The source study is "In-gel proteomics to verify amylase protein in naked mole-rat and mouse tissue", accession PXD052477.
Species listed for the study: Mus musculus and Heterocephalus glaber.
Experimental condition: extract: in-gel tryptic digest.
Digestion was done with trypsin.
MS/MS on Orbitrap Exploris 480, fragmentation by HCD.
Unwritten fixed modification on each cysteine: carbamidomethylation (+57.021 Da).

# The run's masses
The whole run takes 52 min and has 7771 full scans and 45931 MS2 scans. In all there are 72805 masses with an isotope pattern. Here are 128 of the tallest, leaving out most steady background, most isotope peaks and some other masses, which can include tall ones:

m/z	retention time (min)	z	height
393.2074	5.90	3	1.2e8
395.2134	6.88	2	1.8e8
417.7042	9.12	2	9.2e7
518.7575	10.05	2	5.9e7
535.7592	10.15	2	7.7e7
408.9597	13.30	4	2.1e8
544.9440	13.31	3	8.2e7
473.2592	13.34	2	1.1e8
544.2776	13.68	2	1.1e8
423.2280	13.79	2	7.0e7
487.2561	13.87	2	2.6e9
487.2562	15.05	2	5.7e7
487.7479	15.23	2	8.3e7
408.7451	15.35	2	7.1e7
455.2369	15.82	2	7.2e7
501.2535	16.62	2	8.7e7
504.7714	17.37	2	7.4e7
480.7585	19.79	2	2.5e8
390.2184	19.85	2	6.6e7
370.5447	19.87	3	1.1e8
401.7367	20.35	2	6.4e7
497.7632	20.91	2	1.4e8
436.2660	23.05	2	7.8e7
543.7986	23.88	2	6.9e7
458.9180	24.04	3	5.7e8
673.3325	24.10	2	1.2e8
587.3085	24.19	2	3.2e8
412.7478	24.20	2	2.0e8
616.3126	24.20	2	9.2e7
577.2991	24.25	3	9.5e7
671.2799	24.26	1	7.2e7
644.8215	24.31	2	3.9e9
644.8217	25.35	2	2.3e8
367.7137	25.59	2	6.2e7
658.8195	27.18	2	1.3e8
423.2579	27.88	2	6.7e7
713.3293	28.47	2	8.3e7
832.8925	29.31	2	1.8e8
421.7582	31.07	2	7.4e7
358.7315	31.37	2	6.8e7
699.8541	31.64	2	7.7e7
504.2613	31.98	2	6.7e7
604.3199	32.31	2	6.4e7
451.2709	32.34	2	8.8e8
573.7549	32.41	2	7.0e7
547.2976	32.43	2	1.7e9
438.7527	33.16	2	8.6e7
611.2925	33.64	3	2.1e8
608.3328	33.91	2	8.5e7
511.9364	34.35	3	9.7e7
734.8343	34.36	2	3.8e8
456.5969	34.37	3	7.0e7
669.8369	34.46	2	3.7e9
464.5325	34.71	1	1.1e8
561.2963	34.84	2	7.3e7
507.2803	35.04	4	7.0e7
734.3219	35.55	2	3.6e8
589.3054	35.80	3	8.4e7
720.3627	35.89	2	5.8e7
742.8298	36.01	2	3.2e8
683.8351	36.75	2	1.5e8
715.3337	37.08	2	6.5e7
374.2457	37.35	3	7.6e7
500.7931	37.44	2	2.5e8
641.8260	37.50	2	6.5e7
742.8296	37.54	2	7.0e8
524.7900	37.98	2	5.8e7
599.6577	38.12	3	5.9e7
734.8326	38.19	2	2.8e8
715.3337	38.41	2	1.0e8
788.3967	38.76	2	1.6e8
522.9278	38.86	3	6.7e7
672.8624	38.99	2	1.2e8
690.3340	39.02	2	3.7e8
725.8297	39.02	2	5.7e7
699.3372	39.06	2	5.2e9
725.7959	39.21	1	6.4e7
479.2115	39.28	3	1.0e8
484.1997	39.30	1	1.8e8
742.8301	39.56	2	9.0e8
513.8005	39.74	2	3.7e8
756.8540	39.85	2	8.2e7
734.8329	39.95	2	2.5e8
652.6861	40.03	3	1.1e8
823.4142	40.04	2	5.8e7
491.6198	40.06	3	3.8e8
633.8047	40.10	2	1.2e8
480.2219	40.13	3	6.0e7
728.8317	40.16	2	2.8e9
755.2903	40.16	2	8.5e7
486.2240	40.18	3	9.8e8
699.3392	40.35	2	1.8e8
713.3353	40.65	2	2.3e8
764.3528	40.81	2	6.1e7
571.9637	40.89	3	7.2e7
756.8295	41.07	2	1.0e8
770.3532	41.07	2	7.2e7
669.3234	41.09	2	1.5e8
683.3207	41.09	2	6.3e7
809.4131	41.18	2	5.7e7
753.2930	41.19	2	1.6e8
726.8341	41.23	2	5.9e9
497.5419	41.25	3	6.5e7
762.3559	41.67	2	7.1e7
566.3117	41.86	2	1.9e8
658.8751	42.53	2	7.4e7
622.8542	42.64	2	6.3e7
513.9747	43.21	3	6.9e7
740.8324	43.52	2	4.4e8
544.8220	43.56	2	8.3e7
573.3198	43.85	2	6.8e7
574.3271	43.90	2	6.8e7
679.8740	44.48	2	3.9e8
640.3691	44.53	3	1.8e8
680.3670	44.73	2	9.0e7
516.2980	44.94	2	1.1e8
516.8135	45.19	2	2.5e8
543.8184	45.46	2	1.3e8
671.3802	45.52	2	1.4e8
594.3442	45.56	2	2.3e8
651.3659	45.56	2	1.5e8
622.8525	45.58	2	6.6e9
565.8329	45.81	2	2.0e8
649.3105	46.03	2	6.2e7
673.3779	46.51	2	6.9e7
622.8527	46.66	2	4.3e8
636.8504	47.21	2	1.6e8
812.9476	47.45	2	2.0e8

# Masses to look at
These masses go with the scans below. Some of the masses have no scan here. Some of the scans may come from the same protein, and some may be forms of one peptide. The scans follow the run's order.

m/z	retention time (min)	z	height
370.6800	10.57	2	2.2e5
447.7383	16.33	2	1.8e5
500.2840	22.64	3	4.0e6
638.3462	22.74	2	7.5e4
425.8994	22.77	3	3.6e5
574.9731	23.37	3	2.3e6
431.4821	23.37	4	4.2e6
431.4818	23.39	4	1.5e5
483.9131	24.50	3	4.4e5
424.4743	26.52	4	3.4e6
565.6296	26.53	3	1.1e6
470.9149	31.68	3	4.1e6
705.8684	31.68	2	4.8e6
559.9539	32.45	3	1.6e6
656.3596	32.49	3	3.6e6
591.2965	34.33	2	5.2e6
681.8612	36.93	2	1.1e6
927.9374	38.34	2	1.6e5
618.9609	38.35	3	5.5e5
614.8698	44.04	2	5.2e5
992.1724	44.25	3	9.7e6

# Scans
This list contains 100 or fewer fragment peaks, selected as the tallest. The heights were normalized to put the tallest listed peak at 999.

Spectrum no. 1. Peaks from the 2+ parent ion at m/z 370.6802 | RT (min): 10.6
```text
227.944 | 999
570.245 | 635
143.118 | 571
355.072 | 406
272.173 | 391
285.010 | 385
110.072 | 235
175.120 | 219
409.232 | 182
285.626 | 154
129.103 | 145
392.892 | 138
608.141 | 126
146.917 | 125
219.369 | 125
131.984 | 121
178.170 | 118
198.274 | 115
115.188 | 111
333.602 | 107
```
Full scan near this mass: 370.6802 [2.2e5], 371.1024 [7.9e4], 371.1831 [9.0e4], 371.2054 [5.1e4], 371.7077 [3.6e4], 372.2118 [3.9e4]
Sequences that fit: unknown

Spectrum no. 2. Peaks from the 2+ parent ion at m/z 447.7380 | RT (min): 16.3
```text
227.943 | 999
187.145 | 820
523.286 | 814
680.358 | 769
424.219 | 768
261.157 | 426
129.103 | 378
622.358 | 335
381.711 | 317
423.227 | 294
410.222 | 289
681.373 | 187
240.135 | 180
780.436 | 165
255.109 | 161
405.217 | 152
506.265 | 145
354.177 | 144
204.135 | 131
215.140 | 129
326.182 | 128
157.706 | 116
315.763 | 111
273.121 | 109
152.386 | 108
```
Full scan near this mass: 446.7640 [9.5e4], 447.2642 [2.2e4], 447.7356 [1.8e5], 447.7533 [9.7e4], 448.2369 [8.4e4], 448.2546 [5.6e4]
Sequences that fit:
* GGGTVVYGGK (near certain)
Peak labels:
y5 523.286
y4 424.219
y3 261.157
y1-H2O 129.103
y6 622.358
y8-H2O++ 381.711
y9-H2O++ 410.222
y8 780.436
b4-H2O 255.109
y5-NH3 506.265
b5-H2O 354.177
y2 204.135
b4 273.121

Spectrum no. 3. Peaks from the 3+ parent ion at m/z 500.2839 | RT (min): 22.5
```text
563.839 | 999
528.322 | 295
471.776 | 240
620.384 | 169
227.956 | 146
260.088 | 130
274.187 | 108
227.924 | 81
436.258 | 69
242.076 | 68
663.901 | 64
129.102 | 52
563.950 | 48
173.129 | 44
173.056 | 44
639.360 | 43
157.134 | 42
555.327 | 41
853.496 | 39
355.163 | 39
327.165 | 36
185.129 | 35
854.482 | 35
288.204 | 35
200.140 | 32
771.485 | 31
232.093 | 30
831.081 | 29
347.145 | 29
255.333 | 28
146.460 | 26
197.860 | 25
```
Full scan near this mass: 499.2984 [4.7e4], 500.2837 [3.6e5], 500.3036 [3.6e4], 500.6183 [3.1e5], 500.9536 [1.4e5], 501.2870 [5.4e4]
Sequences that fit:
* DGSIAIASKPREVR (near certain)
Peak labels:
y10++ 563.839
y9++ 528.322
y8++ 471.776
y11++ 620.384
b3 260.088
y2 274.187
y7++ 436.258
b3-H2O 242.076
y12++ 663.901
b2 173.056
y5-NH3 639.360
internal-IA-CO 157.134
y10-NH3++ 555.327
y7-H2O 853.496
b4-H2O 355.163
internal-IA 185.129
y7-NH3 854.482
a3 232.093

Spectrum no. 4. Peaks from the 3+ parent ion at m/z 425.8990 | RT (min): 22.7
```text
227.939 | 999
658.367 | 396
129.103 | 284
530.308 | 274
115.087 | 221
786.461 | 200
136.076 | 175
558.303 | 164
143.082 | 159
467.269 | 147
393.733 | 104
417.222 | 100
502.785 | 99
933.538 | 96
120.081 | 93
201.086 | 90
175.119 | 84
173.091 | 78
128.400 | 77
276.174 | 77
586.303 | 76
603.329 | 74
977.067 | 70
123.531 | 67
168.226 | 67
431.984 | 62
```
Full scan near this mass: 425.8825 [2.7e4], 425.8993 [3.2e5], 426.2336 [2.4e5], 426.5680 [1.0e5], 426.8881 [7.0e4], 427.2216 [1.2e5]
Sequences that fit:
* AAEAFKQLNQR (near certain)
Peak labels:
y5 658.367
y4 530.308
a2 115.087
y6 786.461
y9-H2O++ 558.303
b2 143.082
y7++ 467.269
y6++ 393.733
y3 417.222
y8++ 502.785
y7 933.538
imm(F) 120.081
internal-AE 201.086
y1 175.119
internal-AE-CO 173.091
internal-FK 276.174

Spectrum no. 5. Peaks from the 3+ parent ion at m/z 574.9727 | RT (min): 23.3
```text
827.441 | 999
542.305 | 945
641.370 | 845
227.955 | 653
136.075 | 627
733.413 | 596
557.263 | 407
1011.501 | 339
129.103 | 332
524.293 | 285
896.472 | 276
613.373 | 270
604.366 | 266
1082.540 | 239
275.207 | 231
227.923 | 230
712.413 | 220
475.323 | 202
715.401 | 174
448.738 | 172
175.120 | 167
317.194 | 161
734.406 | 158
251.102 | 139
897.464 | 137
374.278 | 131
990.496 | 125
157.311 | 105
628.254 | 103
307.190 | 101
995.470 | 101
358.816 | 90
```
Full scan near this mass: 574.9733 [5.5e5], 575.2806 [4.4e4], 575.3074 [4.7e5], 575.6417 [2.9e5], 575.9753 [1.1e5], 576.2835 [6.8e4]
Sequences that fit:
* VRQASVADYEETVKK (near certain)
Peak labels:
b8 827.441
b5 542.305
b6 641.370
imm(Y) 136.075
y6 733.413
y8 1011.501
y1-H2O 129.103
b5-H2O 524.293
y7 896.472
y5 604.366
y9 1082.540
y2 275.207
b7 712.413
y4 475.323
y6-H2O 715.401
y7++ 448.738
y3 374.278
b9 990.496

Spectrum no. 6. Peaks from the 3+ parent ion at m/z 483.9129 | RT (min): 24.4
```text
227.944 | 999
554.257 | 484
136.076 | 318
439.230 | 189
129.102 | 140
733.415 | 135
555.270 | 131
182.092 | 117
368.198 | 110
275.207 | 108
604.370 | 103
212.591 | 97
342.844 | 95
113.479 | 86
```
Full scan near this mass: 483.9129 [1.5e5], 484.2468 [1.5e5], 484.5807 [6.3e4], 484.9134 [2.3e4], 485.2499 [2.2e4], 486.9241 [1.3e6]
Sequences that fit:
* QASVAD[-18.0106]YEETVKK (toss-up)
* QAS[-18.0106]VADYEETVKK (long shot)
The site of the modification is ambiguous.
Peak labels under the best match:
b6 554.257
imm(Y) 136.076
b5-H2O 439.230
y1-H2O 129.102
y6 733.415
b2-H2O 182.092
b4-H2O 368.198
y2 275.207
y5 604.370

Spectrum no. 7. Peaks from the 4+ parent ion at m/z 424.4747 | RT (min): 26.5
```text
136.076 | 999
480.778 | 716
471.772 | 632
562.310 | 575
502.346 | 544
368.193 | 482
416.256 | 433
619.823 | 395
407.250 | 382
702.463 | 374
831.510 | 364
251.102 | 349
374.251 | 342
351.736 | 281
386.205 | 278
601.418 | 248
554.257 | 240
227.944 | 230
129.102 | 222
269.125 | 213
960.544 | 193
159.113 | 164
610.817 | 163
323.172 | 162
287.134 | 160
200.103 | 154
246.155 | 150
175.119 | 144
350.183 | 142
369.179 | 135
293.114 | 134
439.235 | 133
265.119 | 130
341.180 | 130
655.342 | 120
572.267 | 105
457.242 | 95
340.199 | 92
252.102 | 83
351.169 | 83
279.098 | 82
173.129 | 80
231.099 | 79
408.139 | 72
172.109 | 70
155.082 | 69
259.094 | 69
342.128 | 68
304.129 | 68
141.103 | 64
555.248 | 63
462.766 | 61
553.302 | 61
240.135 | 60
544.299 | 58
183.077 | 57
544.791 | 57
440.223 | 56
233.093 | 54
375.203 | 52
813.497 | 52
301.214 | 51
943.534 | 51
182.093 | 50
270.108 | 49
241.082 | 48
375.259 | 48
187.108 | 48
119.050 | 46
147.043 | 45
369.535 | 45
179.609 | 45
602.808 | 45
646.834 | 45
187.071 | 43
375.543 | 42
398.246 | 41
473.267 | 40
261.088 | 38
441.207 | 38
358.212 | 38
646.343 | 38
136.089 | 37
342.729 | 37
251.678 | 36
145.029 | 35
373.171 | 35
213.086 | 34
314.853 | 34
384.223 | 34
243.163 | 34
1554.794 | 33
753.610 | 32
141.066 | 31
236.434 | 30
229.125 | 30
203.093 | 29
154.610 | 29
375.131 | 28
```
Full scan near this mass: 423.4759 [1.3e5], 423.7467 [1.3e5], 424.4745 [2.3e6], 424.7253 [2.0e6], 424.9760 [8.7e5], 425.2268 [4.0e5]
Sequences that fit:
* QASVADYEETVKKAR (near certain)
Peak labels:
imm(Y) 136.076
y8++ 480.778
y8-H2O++ 471.772
y9++ 562.310
y4 502.346
b4-H2O 368.193
y7++ 416.256
y10++ 619.823
y7-H2O++ 407.250
y6 702.463
y7 831.510
internal-DY-CO 251.102
y3 374.251
y6++ 351.736
b4 386.205
y5 601.418
b6-H2O 554.257
b3-H2O 269.125
y8 960.544
internal-SV-CO 159.113
y10-H2O++ 610.817
b3 287.134
b2 200.103
y2 246.155
y1 175.119
b4-NH3 369.179
internal-YE 293.114
b5-H2O 439.235
internal-YE-CO 265.119
y11++ 655.342
b6 572.267
b5 457.242
internal-DY 279.098
internal-ET 231.099
internal-DYE 408.139
a2 172.109
internal-EE 259.094
b6-NH3 555.248
y9-H2O++ 553.302
b2-NH3 183.077
y9+++ 375.203
y7-H2O 813.497
y5++ 301.214
y8-NH3 943.534
b2-H2O 182.093
b3-NH3 270.108
internal-EE-H2O 241.082
internal-SV 187.108
y11-NH3++ 646.834
internal-AD 187.071
y11-H2O++ 646.343
y6-H2O++ 342.729
y4++ 251.678
internal-SVAD 373.171
internal-ET-H2O 213.086
y4-NH3++ 243.163

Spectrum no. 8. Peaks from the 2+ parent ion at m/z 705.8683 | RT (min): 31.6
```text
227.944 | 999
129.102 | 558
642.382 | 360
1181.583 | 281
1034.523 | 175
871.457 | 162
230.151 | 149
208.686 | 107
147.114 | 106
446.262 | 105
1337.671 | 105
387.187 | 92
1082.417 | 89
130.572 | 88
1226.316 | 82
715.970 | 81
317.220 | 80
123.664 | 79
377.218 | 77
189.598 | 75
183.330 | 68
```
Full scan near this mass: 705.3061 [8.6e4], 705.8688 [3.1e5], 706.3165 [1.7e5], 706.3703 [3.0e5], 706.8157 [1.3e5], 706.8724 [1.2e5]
Sequences that fit:
* TKFYNDPVEAVK (near certain)
Peak labels:
y1-H2O 129.102
y6 642.382
y10 1181.583
y9 1034.523
y8 871.457
b2 230.151
y1 147.114
y4 446.262
y3 317.220
b3 377.218

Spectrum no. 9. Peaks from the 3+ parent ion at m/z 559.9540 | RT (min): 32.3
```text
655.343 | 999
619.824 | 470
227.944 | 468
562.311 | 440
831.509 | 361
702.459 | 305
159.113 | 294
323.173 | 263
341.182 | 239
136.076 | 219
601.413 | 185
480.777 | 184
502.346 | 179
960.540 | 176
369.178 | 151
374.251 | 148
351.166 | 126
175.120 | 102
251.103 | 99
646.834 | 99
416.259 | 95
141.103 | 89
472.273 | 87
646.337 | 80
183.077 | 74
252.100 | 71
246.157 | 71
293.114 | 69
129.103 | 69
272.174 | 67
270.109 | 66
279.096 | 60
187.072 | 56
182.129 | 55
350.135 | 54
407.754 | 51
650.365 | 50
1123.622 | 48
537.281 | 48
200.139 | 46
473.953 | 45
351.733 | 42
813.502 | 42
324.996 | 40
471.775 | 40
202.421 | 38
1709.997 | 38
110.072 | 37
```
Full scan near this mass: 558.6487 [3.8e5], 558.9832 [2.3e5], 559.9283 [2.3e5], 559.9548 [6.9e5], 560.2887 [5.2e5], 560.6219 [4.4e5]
Against scan 7, this peptide measures about 17.03 Da lighter. Recurring here: scan 7's y6++, y7, y7++, y8, y8++, y9++, y10++ and y11++. Moved by the same mass: scan 7's b2 to 183.077, b3 to 270.109, b4 to 369.178.
Sequences that fit:
* [-17.0265]-QASVADYEETVKKAR (near certain)
Peak labels:
y11++ 655.343
y10++ 619.824
y9++ 562.311
y7 831.509
y6 702.459
a4 341.182
imm(Y) 136.076
y5 601.413
y8++ 480.777
y4 502.346
y8 960.540
b4 369.178
y3 374.251
b4-H2O 351.166
y1 175.120
internal-DY-CO 251.103
y11-NH3++ 646.834
y7++ 416.259
y8-NH3++ 472.273
y11-H2O++ 646.337
b2 183.077
b3-H2O 252.100
y2 246.157
internal-YE 293.114
b3 270.109
internal-DY 279.096
internal-AD 187.072
internal-ADY 350.135
y9 1123.622
internal-KA 200.139
y6++ 351.733
y7-H2O 813.502
y8-H2O++ 471.775

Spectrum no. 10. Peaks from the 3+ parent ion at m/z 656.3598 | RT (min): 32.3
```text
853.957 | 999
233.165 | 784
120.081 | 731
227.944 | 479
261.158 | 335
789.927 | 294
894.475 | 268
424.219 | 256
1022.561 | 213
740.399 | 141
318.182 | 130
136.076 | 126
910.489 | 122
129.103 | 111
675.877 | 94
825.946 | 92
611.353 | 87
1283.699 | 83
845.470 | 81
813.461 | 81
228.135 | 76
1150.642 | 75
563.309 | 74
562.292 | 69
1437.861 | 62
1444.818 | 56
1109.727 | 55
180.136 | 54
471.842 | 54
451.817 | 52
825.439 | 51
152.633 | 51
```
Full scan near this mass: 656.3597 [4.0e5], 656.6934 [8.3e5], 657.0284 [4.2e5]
Sequences that fit:
* FLGAVEEAKKGGGTVVYGGK (near certain)
Peak labels:
b17++ 853.957
a2 233.165
imm(F) 120.081
b2 261.158
y16++ 789.927
y10 894.475
y4 424.219
y11 1022.561
y15++ 740.399
b3 318.182
imm(Y) 136.076
y19++ 910.489
y1-H2O 129.103
y14++ 675.877
y17++ isotope 825.946
y13++ 611.353
internal-GAV 228.135
y12 1150.642
y17++ 825.439

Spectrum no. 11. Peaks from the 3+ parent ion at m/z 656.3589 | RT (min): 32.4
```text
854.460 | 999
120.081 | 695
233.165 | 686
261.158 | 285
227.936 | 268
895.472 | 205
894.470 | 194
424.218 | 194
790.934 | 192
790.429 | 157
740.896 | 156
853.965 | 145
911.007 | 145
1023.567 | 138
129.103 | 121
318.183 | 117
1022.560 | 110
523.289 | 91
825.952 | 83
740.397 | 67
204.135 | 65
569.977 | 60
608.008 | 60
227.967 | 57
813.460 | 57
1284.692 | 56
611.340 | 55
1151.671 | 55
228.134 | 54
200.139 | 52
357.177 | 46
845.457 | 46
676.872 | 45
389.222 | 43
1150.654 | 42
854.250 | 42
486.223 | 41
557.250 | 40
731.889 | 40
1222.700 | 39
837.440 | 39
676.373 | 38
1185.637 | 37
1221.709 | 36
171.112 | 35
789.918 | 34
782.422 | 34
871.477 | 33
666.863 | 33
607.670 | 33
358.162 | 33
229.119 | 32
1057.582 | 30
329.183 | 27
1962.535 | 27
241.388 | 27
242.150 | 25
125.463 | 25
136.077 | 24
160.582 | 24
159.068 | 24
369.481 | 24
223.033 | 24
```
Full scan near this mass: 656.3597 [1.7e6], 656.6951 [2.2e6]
Same precursor as scan 10 and at about the same time. Recurring here: that scan's b17++, y4, y10, y11, y12, y13++, y15++ and y16++.
Sequences that fit:
* FLGAVEEAKKGGGTVVYGGK (near certain)
Peak labels:
imm(F) 120.081
a2 233.165
b2 261.158
y10 isotope 895.472
y10 894.470
y4 424.218
b17++ 853.965
y11 isotope 1023.567
y1-H2O 129.103
b3 318.183
y11 1022.560
y5 523.289
y15++ 740.397
y2 204.135
y13++ 611.340
internal-GAV 228.134
internal-AK 200.139
internal-GAVE 357.177
b17-NH3++ 845.457
b4 389.222
y12 1150.654
y15-NH3++ 731.889
y9 837.440
y13 1221.709
internal-LG 171.112
y16++ 789.918
y14-H2O++ 666.863
internal-VEE 358.162
internal-VE 229.119
internal-EAK 329.183
internal-LGA 242.150
imm(Y) 136.077

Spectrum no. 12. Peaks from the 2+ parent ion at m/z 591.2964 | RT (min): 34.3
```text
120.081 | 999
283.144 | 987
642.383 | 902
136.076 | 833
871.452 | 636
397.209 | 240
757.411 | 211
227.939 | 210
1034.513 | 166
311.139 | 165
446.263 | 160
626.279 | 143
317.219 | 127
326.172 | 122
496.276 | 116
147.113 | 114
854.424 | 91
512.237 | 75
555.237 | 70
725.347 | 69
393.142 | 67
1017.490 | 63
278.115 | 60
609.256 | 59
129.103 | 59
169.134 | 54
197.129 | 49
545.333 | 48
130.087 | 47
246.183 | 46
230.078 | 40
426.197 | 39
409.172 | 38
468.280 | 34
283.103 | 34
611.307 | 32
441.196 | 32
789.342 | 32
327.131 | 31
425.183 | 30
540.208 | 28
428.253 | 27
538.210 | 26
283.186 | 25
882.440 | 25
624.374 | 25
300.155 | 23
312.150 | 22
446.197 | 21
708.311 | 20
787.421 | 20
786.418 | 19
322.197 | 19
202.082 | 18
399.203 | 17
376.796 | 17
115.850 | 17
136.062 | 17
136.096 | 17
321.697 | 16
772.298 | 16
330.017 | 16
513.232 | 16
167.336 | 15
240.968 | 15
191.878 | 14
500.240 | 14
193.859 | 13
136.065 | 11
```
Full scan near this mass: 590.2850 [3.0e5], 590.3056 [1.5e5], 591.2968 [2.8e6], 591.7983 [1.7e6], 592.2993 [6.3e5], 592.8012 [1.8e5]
Relative to scan 8, the neutral mass is about 229.14 Da lighter. The peaks in common include that scan's y1, y3, y4, y6, y8 and y9.
Sequences that fit:
* FYNDPVEAVK (near certain)
Peak labels:
imm(F) 120.081
a2 283.144
y6 642.383
imm(Y) 136.076
y8 871.452
internal-PVEA 397.209
y7 757.411
y9 1034.513
b2 311.139
y4 446.263
y3 317.219
internal-PVE 326.172
internal-PVEAV 496.276
y1 147.113
y8-NH3 854.424
internal-YND 393.142
y9-NH3 1017.490
internal-YN 278.115
y1-H2O 129.103
internal-PV-CO 169.134
internal-PV 197.129
y5 545.333
y1-NH3 130.087
y2 246.183
internal-ND 230.078
internal-NDPV 426.197
internal-DPVE 441.196
internal-NDP 327.131
b3 425.183
b4 540.208
y4-H2O 428.253
y6-H2O 624.374
internal-VEA 300.155
internal-ND-CO 202.082
y6++ 321.697

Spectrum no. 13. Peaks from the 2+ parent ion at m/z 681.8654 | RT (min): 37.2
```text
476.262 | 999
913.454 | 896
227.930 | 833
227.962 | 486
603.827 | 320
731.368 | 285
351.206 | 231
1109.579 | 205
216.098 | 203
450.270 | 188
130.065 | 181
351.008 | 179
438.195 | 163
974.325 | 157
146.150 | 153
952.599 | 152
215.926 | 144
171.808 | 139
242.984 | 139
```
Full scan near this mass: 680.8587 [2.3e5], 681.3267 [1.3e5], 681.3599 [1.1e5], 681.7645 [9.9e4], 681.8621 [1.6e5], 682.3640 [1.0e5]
Sequences that fit:
* VGPPVPPQDPGFR (very likely)
Peak labels:
y4 476.262
y8 913.454
y11++ 603.827
b4 351.206
y10 1109.579
b5 450.270

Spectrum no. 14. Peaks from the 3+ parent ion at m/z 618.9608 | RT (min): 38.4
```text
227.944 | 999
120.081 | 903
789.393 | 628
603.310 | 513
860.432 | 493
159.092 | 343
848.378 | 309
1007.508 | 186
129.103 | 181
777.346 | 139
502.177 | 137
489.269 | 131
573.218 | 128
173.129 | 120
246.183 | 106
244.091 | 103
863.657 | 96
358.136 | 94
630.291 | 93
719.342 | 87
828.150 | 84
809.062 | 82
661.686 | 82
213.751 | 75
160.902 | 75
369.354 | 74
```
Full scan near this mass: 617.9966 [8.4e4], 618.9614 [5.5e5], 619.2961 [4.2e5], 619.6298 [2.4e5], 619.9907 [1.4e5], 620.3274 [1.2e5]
Sequences that fit:
* FKNEEEAFAWNNEVK (near certain)
Peak labels:
imm(F) 120.081
y6 789.393
y5 603.310
y7 860.432
imm(W) 159.092
b7 848.378
y8 1007.508
y1-H2O 129.103
b6 777.346
internal-NEEE 502.177
y4 489.269
y2 246.183
internal-NNE 358.136
b5-H2O 630.291

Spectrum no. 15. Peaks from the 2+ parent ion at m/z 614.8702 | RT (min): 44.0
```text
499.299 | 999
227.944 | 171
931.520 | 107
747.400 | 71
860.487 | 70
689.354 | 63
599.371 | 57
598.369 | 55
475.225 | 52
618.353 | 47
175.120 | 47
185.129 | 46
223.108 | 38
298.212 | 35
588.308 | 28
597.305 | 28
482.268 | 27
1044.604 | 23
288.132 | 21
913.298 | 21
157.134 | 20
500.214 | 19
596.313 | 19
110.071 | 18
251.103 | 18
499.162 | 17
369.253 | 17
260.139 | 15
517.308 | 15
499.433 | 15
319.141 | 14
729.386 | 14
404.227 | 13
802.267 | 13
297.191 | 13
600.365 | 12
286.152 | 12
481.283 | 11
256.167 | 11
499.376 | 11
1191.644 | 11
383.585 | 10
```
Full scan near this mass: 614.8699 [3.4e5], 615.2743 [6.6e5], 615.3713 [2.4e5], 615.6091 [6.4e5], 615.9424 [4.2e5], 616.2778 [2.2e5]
Sequences that fit:
* LAIALETITQR (near certain)
Peak labels:
y4-H2O 499.299
y8 931.520
y6 747.400
y7 860.487
y5 618.353
y1 175.120
b2 185.129
b3 298.212
y9 1044.604
a2 157.134
b4 369.253
y4 517.308
y6-H2O 729.386
y3 404.227
y2-NH3 286.152
internal-AIA 256.167

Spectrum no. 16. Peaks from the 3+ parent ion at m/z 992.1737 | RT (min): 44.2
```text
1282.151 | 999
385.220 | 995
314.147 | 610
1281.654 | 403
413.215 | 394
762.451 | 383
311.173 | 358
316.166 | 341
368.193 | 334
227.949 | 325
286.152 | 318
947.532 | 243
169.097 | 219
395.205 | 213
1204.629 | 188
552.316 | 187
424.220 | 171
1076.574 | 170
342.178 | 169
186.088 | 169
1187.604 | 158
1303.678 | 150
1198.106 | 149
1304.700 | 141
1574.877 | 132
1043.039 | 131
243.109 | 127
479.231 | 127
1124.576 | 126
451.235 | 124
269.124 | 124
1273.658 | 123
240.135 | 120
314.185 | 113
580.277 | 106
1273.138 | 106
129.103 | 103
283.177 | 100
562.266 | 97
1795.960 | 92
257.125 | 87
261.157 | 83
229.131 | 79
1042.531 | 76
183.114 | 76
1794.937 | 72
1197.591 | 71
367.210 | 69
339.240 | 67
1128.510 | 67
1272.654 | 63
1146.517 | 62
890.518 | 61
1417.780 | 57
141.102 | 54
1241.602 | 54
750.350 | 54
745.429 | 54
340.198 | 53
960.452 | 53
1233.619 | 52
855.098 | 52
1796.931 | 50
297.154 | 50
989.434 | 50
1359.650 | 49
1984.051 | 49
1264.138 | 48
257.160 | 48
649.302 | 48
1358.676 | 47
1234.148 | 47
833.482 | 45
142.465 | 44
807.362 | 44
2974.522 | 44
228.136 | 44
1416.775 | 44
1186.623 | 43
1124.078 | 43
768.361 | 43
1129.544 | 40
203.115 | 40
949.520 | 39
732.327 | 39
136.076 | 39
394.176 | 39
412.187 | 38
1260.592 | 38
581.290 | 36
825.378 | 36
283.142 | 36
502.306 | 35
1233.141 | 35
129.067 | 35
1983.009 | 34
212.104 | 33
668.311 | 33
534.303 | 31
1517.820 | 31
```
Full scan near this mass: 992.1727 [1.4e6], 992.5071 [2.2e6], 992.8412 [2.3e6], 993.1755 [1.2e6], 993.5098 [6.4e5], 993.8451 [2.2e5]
Sequences that fit:
* AGGAGVPAFYTSTGYGTLVQEGGAPIKYNK (near certain)
Peak labels:
y24++ isotope 1282.151
a6 385.220
b5 314.147
y24++ 1281.654
b6 413.215
y6 762.451
internal-PAF 316.166
a5 286.152
y9 947.532
b6-H2O 395.205
y11 1204.629
y4 552.316
y3 424.220
y10 1076.574
b3 186.088
y11-NH3 1187.604
y12 1303.678
y15 1574.877
y20++ isotope 1043.039
internal-GGAG 243.109
internal-PAFY 479.231
internal-PAFYT 580.277
y24-NH3++ 1273.138
y1-H2O 129.103
b4 257.125
y2 261.157
a4 229.131
y20++ 1042.531
y17 1794.937
y22++ 1197.591
internal-PIK 339.240
y24-H2O++ 1272.654
y8 890.518
y13 isotope 1417.780
y6-NH3 745.429
y7 833.482
internal-AGV 228.136
y13 1416.775
y11-H2O 1186.623
y21++ 1124.078
imm(Y) 136.076
internal-FYT-H2O 394.176
internal-FYT 412.187
internal-GGAP 283.142
internal-PIKY 502.306
y23++ 1233.141
b2 129.067
y19 1983.009
y4-H2O 534.303
y14 1517.820

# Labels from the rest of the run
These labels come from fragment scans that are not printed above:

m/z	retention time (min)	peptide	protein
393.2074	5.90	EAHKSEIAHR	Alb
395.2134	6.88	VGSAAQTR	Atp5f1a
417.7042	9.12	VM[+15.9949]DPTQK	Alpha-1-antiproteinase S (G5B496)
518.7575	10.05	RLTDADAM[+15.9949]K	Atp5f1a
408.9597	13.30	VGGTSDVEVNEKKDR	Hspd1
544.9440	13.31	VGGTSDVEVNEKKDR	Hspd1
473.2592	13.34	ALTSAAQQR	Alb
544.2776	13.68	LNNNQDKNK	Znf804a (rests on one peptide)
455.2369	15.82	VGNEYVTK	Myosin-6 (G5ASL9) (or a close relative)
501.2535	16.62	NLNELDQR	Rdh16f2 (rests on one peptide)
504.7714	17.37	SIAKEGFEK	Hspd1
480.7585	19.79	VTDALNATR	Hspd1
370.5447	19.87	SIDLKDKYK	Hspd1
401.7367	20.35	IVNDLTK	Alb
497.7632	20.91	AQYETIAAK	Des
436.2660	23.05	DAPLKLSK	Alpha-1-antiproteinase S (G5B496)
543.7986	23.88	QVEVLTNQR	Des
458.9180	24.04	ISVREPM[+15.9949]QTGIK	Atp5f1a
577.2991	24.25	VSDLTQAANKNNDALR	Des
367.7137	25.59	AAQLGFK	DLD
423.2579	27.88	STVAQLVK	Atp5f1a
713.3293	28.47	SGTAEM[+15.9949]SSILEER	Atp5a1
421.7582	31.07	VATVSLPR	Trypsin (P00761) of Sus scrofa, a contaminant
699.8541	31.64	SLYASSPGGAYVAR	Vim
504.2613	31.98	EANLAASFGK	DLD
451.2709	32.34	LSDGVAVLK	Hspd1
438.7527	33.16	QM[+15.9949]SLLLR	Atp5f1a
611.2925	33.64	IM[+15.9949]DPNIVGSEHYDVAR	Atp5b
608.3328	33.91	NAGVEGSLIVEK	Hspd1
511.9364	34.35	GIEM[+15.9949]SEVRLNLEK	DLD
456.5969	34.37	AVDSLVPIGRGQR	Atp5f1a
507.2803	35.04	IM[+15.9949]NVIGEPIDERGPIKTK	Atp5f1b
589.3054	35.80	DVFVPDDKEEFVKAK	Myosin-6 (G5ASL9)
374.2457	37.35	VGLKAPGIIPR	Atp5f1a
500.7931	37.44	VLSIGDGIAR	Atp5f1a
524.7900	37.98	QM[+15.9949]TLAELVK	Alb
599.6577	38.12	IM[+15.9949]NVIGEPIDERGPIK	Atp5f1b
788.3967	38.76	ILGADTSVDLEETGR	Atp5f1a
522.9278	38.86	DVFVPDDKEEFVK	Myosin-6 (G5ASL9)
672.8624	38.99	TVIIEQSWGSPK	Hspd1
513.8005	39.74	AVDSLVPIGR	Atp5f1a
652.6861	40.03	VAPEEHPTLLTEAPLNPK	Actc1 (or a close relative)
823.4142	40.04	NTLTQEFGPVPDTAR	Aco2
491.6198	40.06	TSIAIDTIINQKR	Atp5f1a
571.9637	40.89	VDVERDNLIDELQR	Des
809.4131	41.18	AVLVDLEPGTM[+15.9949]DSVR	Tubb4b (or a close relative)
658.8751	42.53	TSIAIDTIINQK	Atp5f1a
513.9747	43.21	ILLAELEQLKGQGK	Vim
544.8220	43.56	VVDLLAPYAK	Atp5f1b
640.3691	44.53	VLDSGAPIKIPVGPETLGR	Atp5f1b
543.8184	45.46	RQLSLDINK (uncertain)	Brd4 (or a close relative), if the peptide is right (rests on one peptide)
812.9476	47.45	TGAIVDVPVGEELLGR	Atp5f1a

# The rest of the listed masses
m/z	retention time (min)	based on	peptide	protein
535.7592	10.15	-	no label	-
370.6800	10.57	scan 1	no label	-
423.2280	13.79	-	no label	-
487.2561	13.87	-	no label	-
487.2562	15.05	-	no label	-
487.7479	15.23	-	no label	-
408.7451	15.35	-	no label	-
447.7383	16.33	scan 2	GGGTVVYGGK	ALDH7A1
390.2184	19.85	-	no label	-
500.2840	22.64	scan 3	DGSIAIASKPREVR	Succinyl-CoA:3-ketoacid-coenzyme A transferase (G5C4R0)
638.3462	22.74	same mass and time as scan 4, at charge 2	AAEAFKQLNQR	EPS8L2
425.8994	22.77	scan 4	AAEAFKQLNQR	EPS8L2
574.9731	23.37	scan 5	VRQASVADYEETVKK	ALDH7A1
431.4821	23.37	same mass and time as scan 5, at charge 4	VRQASVADYEETVKK	ALDH7A1
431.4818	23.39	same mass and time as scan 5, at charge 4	VRQASVADYEETVKK	ALDH7A1
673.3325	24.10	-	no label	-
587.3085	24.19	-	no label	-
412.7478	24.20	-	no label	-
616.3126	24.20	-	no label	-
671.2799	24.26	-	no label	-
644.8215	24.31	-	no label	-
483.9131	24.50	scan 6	QASVAD[-18.0106]YEETVKK (only a guess)	ALDH7A1, if the peptide is right
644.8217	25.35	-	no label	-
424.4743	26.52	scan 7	QASVADYEETVKKAR	ALDH7A1
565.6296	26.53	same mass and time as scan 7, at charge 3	QASVADYEETVKKAR	ALDH7A1
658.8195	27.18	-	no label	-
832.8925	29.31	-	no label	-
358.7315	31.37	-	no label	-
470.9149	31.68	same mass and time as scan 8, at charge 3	TKFYNDPVEAVK	Succinyl-CoA:3-ketoacid-coenzyme A transferase (G5C4R0)
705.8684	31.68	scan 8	TKFYNDPVEAVK	Succinyl-CoA:3-ketoacid-coenzyme A transferase (G5C4R0)
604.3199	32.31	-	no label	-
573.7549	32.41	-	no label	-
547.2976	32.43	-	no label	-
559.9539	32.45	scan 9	[-17.0265]-QASVADYEETVKKAR	ALDH7A1
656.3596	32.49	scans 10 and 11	FLGAVEEAKKGGGTVVYGGK	ALDH7A1
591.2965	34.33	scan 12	FYNDPVEAVK	Succinyl-CoA:3-ketoacid-coenzyme A transferase (G5C4R0)
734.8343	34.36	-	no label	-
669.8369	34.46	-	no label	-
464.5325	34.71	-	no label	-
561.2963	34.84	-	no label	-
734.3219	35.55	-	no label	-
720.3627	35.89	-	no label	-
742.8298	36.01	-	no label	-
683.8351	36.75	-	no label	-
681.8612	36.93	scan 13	VGPPVPPQDPGFR	EPS8L2
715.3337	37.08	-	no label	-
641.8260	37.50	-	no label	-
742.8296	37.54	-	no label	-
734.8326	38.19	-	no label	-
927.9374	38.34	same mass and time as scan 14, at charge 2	FKNEEEAFAWNNEVK	ALDH7A1
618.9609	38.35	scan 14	FKNEEEAFAWNNEVK	ALDH7A1
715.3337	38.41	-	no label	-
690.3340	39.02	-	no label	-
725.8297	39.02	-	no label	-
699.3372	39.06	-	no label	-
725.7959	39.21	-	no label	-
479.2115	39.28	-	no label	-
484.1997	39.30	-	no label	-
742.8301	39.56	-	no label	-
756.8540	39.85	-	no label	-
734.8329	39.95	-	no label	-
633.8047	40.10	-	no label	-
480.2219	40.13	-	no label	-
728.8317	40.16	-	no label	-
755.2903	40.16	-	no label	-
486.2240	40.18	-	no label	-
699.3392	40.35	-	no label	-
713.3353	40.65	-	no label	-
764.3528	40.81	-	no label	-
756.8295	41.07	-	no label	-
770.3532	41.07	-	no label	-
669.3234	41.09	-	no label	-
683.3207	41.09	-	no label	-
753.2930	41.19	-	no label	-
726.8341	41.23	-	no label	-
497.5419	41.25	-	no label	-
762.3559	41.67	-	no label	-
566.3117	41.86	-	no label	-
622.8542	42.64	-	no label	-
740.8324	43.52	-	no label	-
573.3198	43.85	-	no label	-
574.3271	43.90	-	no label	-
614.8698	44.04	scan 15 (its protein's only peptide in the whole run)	LAIALETITQR	ACAD9 (rests on one peptide)
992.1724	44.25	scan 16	AGGAGVPAFYTSTGYGTLVQEGGAPIKYNK	Succinyl-CoA:3-ketoacid-coenzyme A transferase (G5C4R0)
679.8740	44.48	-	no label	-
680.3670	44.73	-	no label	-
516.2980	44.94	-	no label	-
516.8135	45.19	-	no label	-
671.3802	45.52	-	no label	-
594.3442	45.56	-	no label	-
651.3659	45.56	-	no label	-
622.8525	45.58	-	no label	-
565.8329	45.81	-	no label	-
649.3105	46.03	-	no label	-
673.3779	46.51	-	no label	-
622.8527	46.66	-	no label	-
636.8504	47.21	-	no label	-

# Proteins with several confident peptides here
- Scans 2, 5, 7, 9, 10, 11 and 14: 5 peptides of Alpha-aminoadipic semialdehyde dehydrogenase (ALDH7A1, G5BHU2, Heterocephalus glaber). These scans cover residues 80-96, 381-400 and 438-452 of its 539 residues. Scan 6 may belong here too.
- Scans 3, 8, 12 and 16: 4 peptides of Succinyl-CoA:3-ketoacid-coenzyme A transferase (GW7_19761, G5C4R0, Heterocephalus glaber). These scans cover residues 62-73 and 169-212 of its 542 residues.
- Scans 4 and 13: 2 peptides of Epidermal growth factor receptor kinase substrate 8-like protein 2 (EPS8L2, A0A0P6JD45, Heterocephalus glaber). These scans cover residues 224-236 and 277-287 of its 714 residues.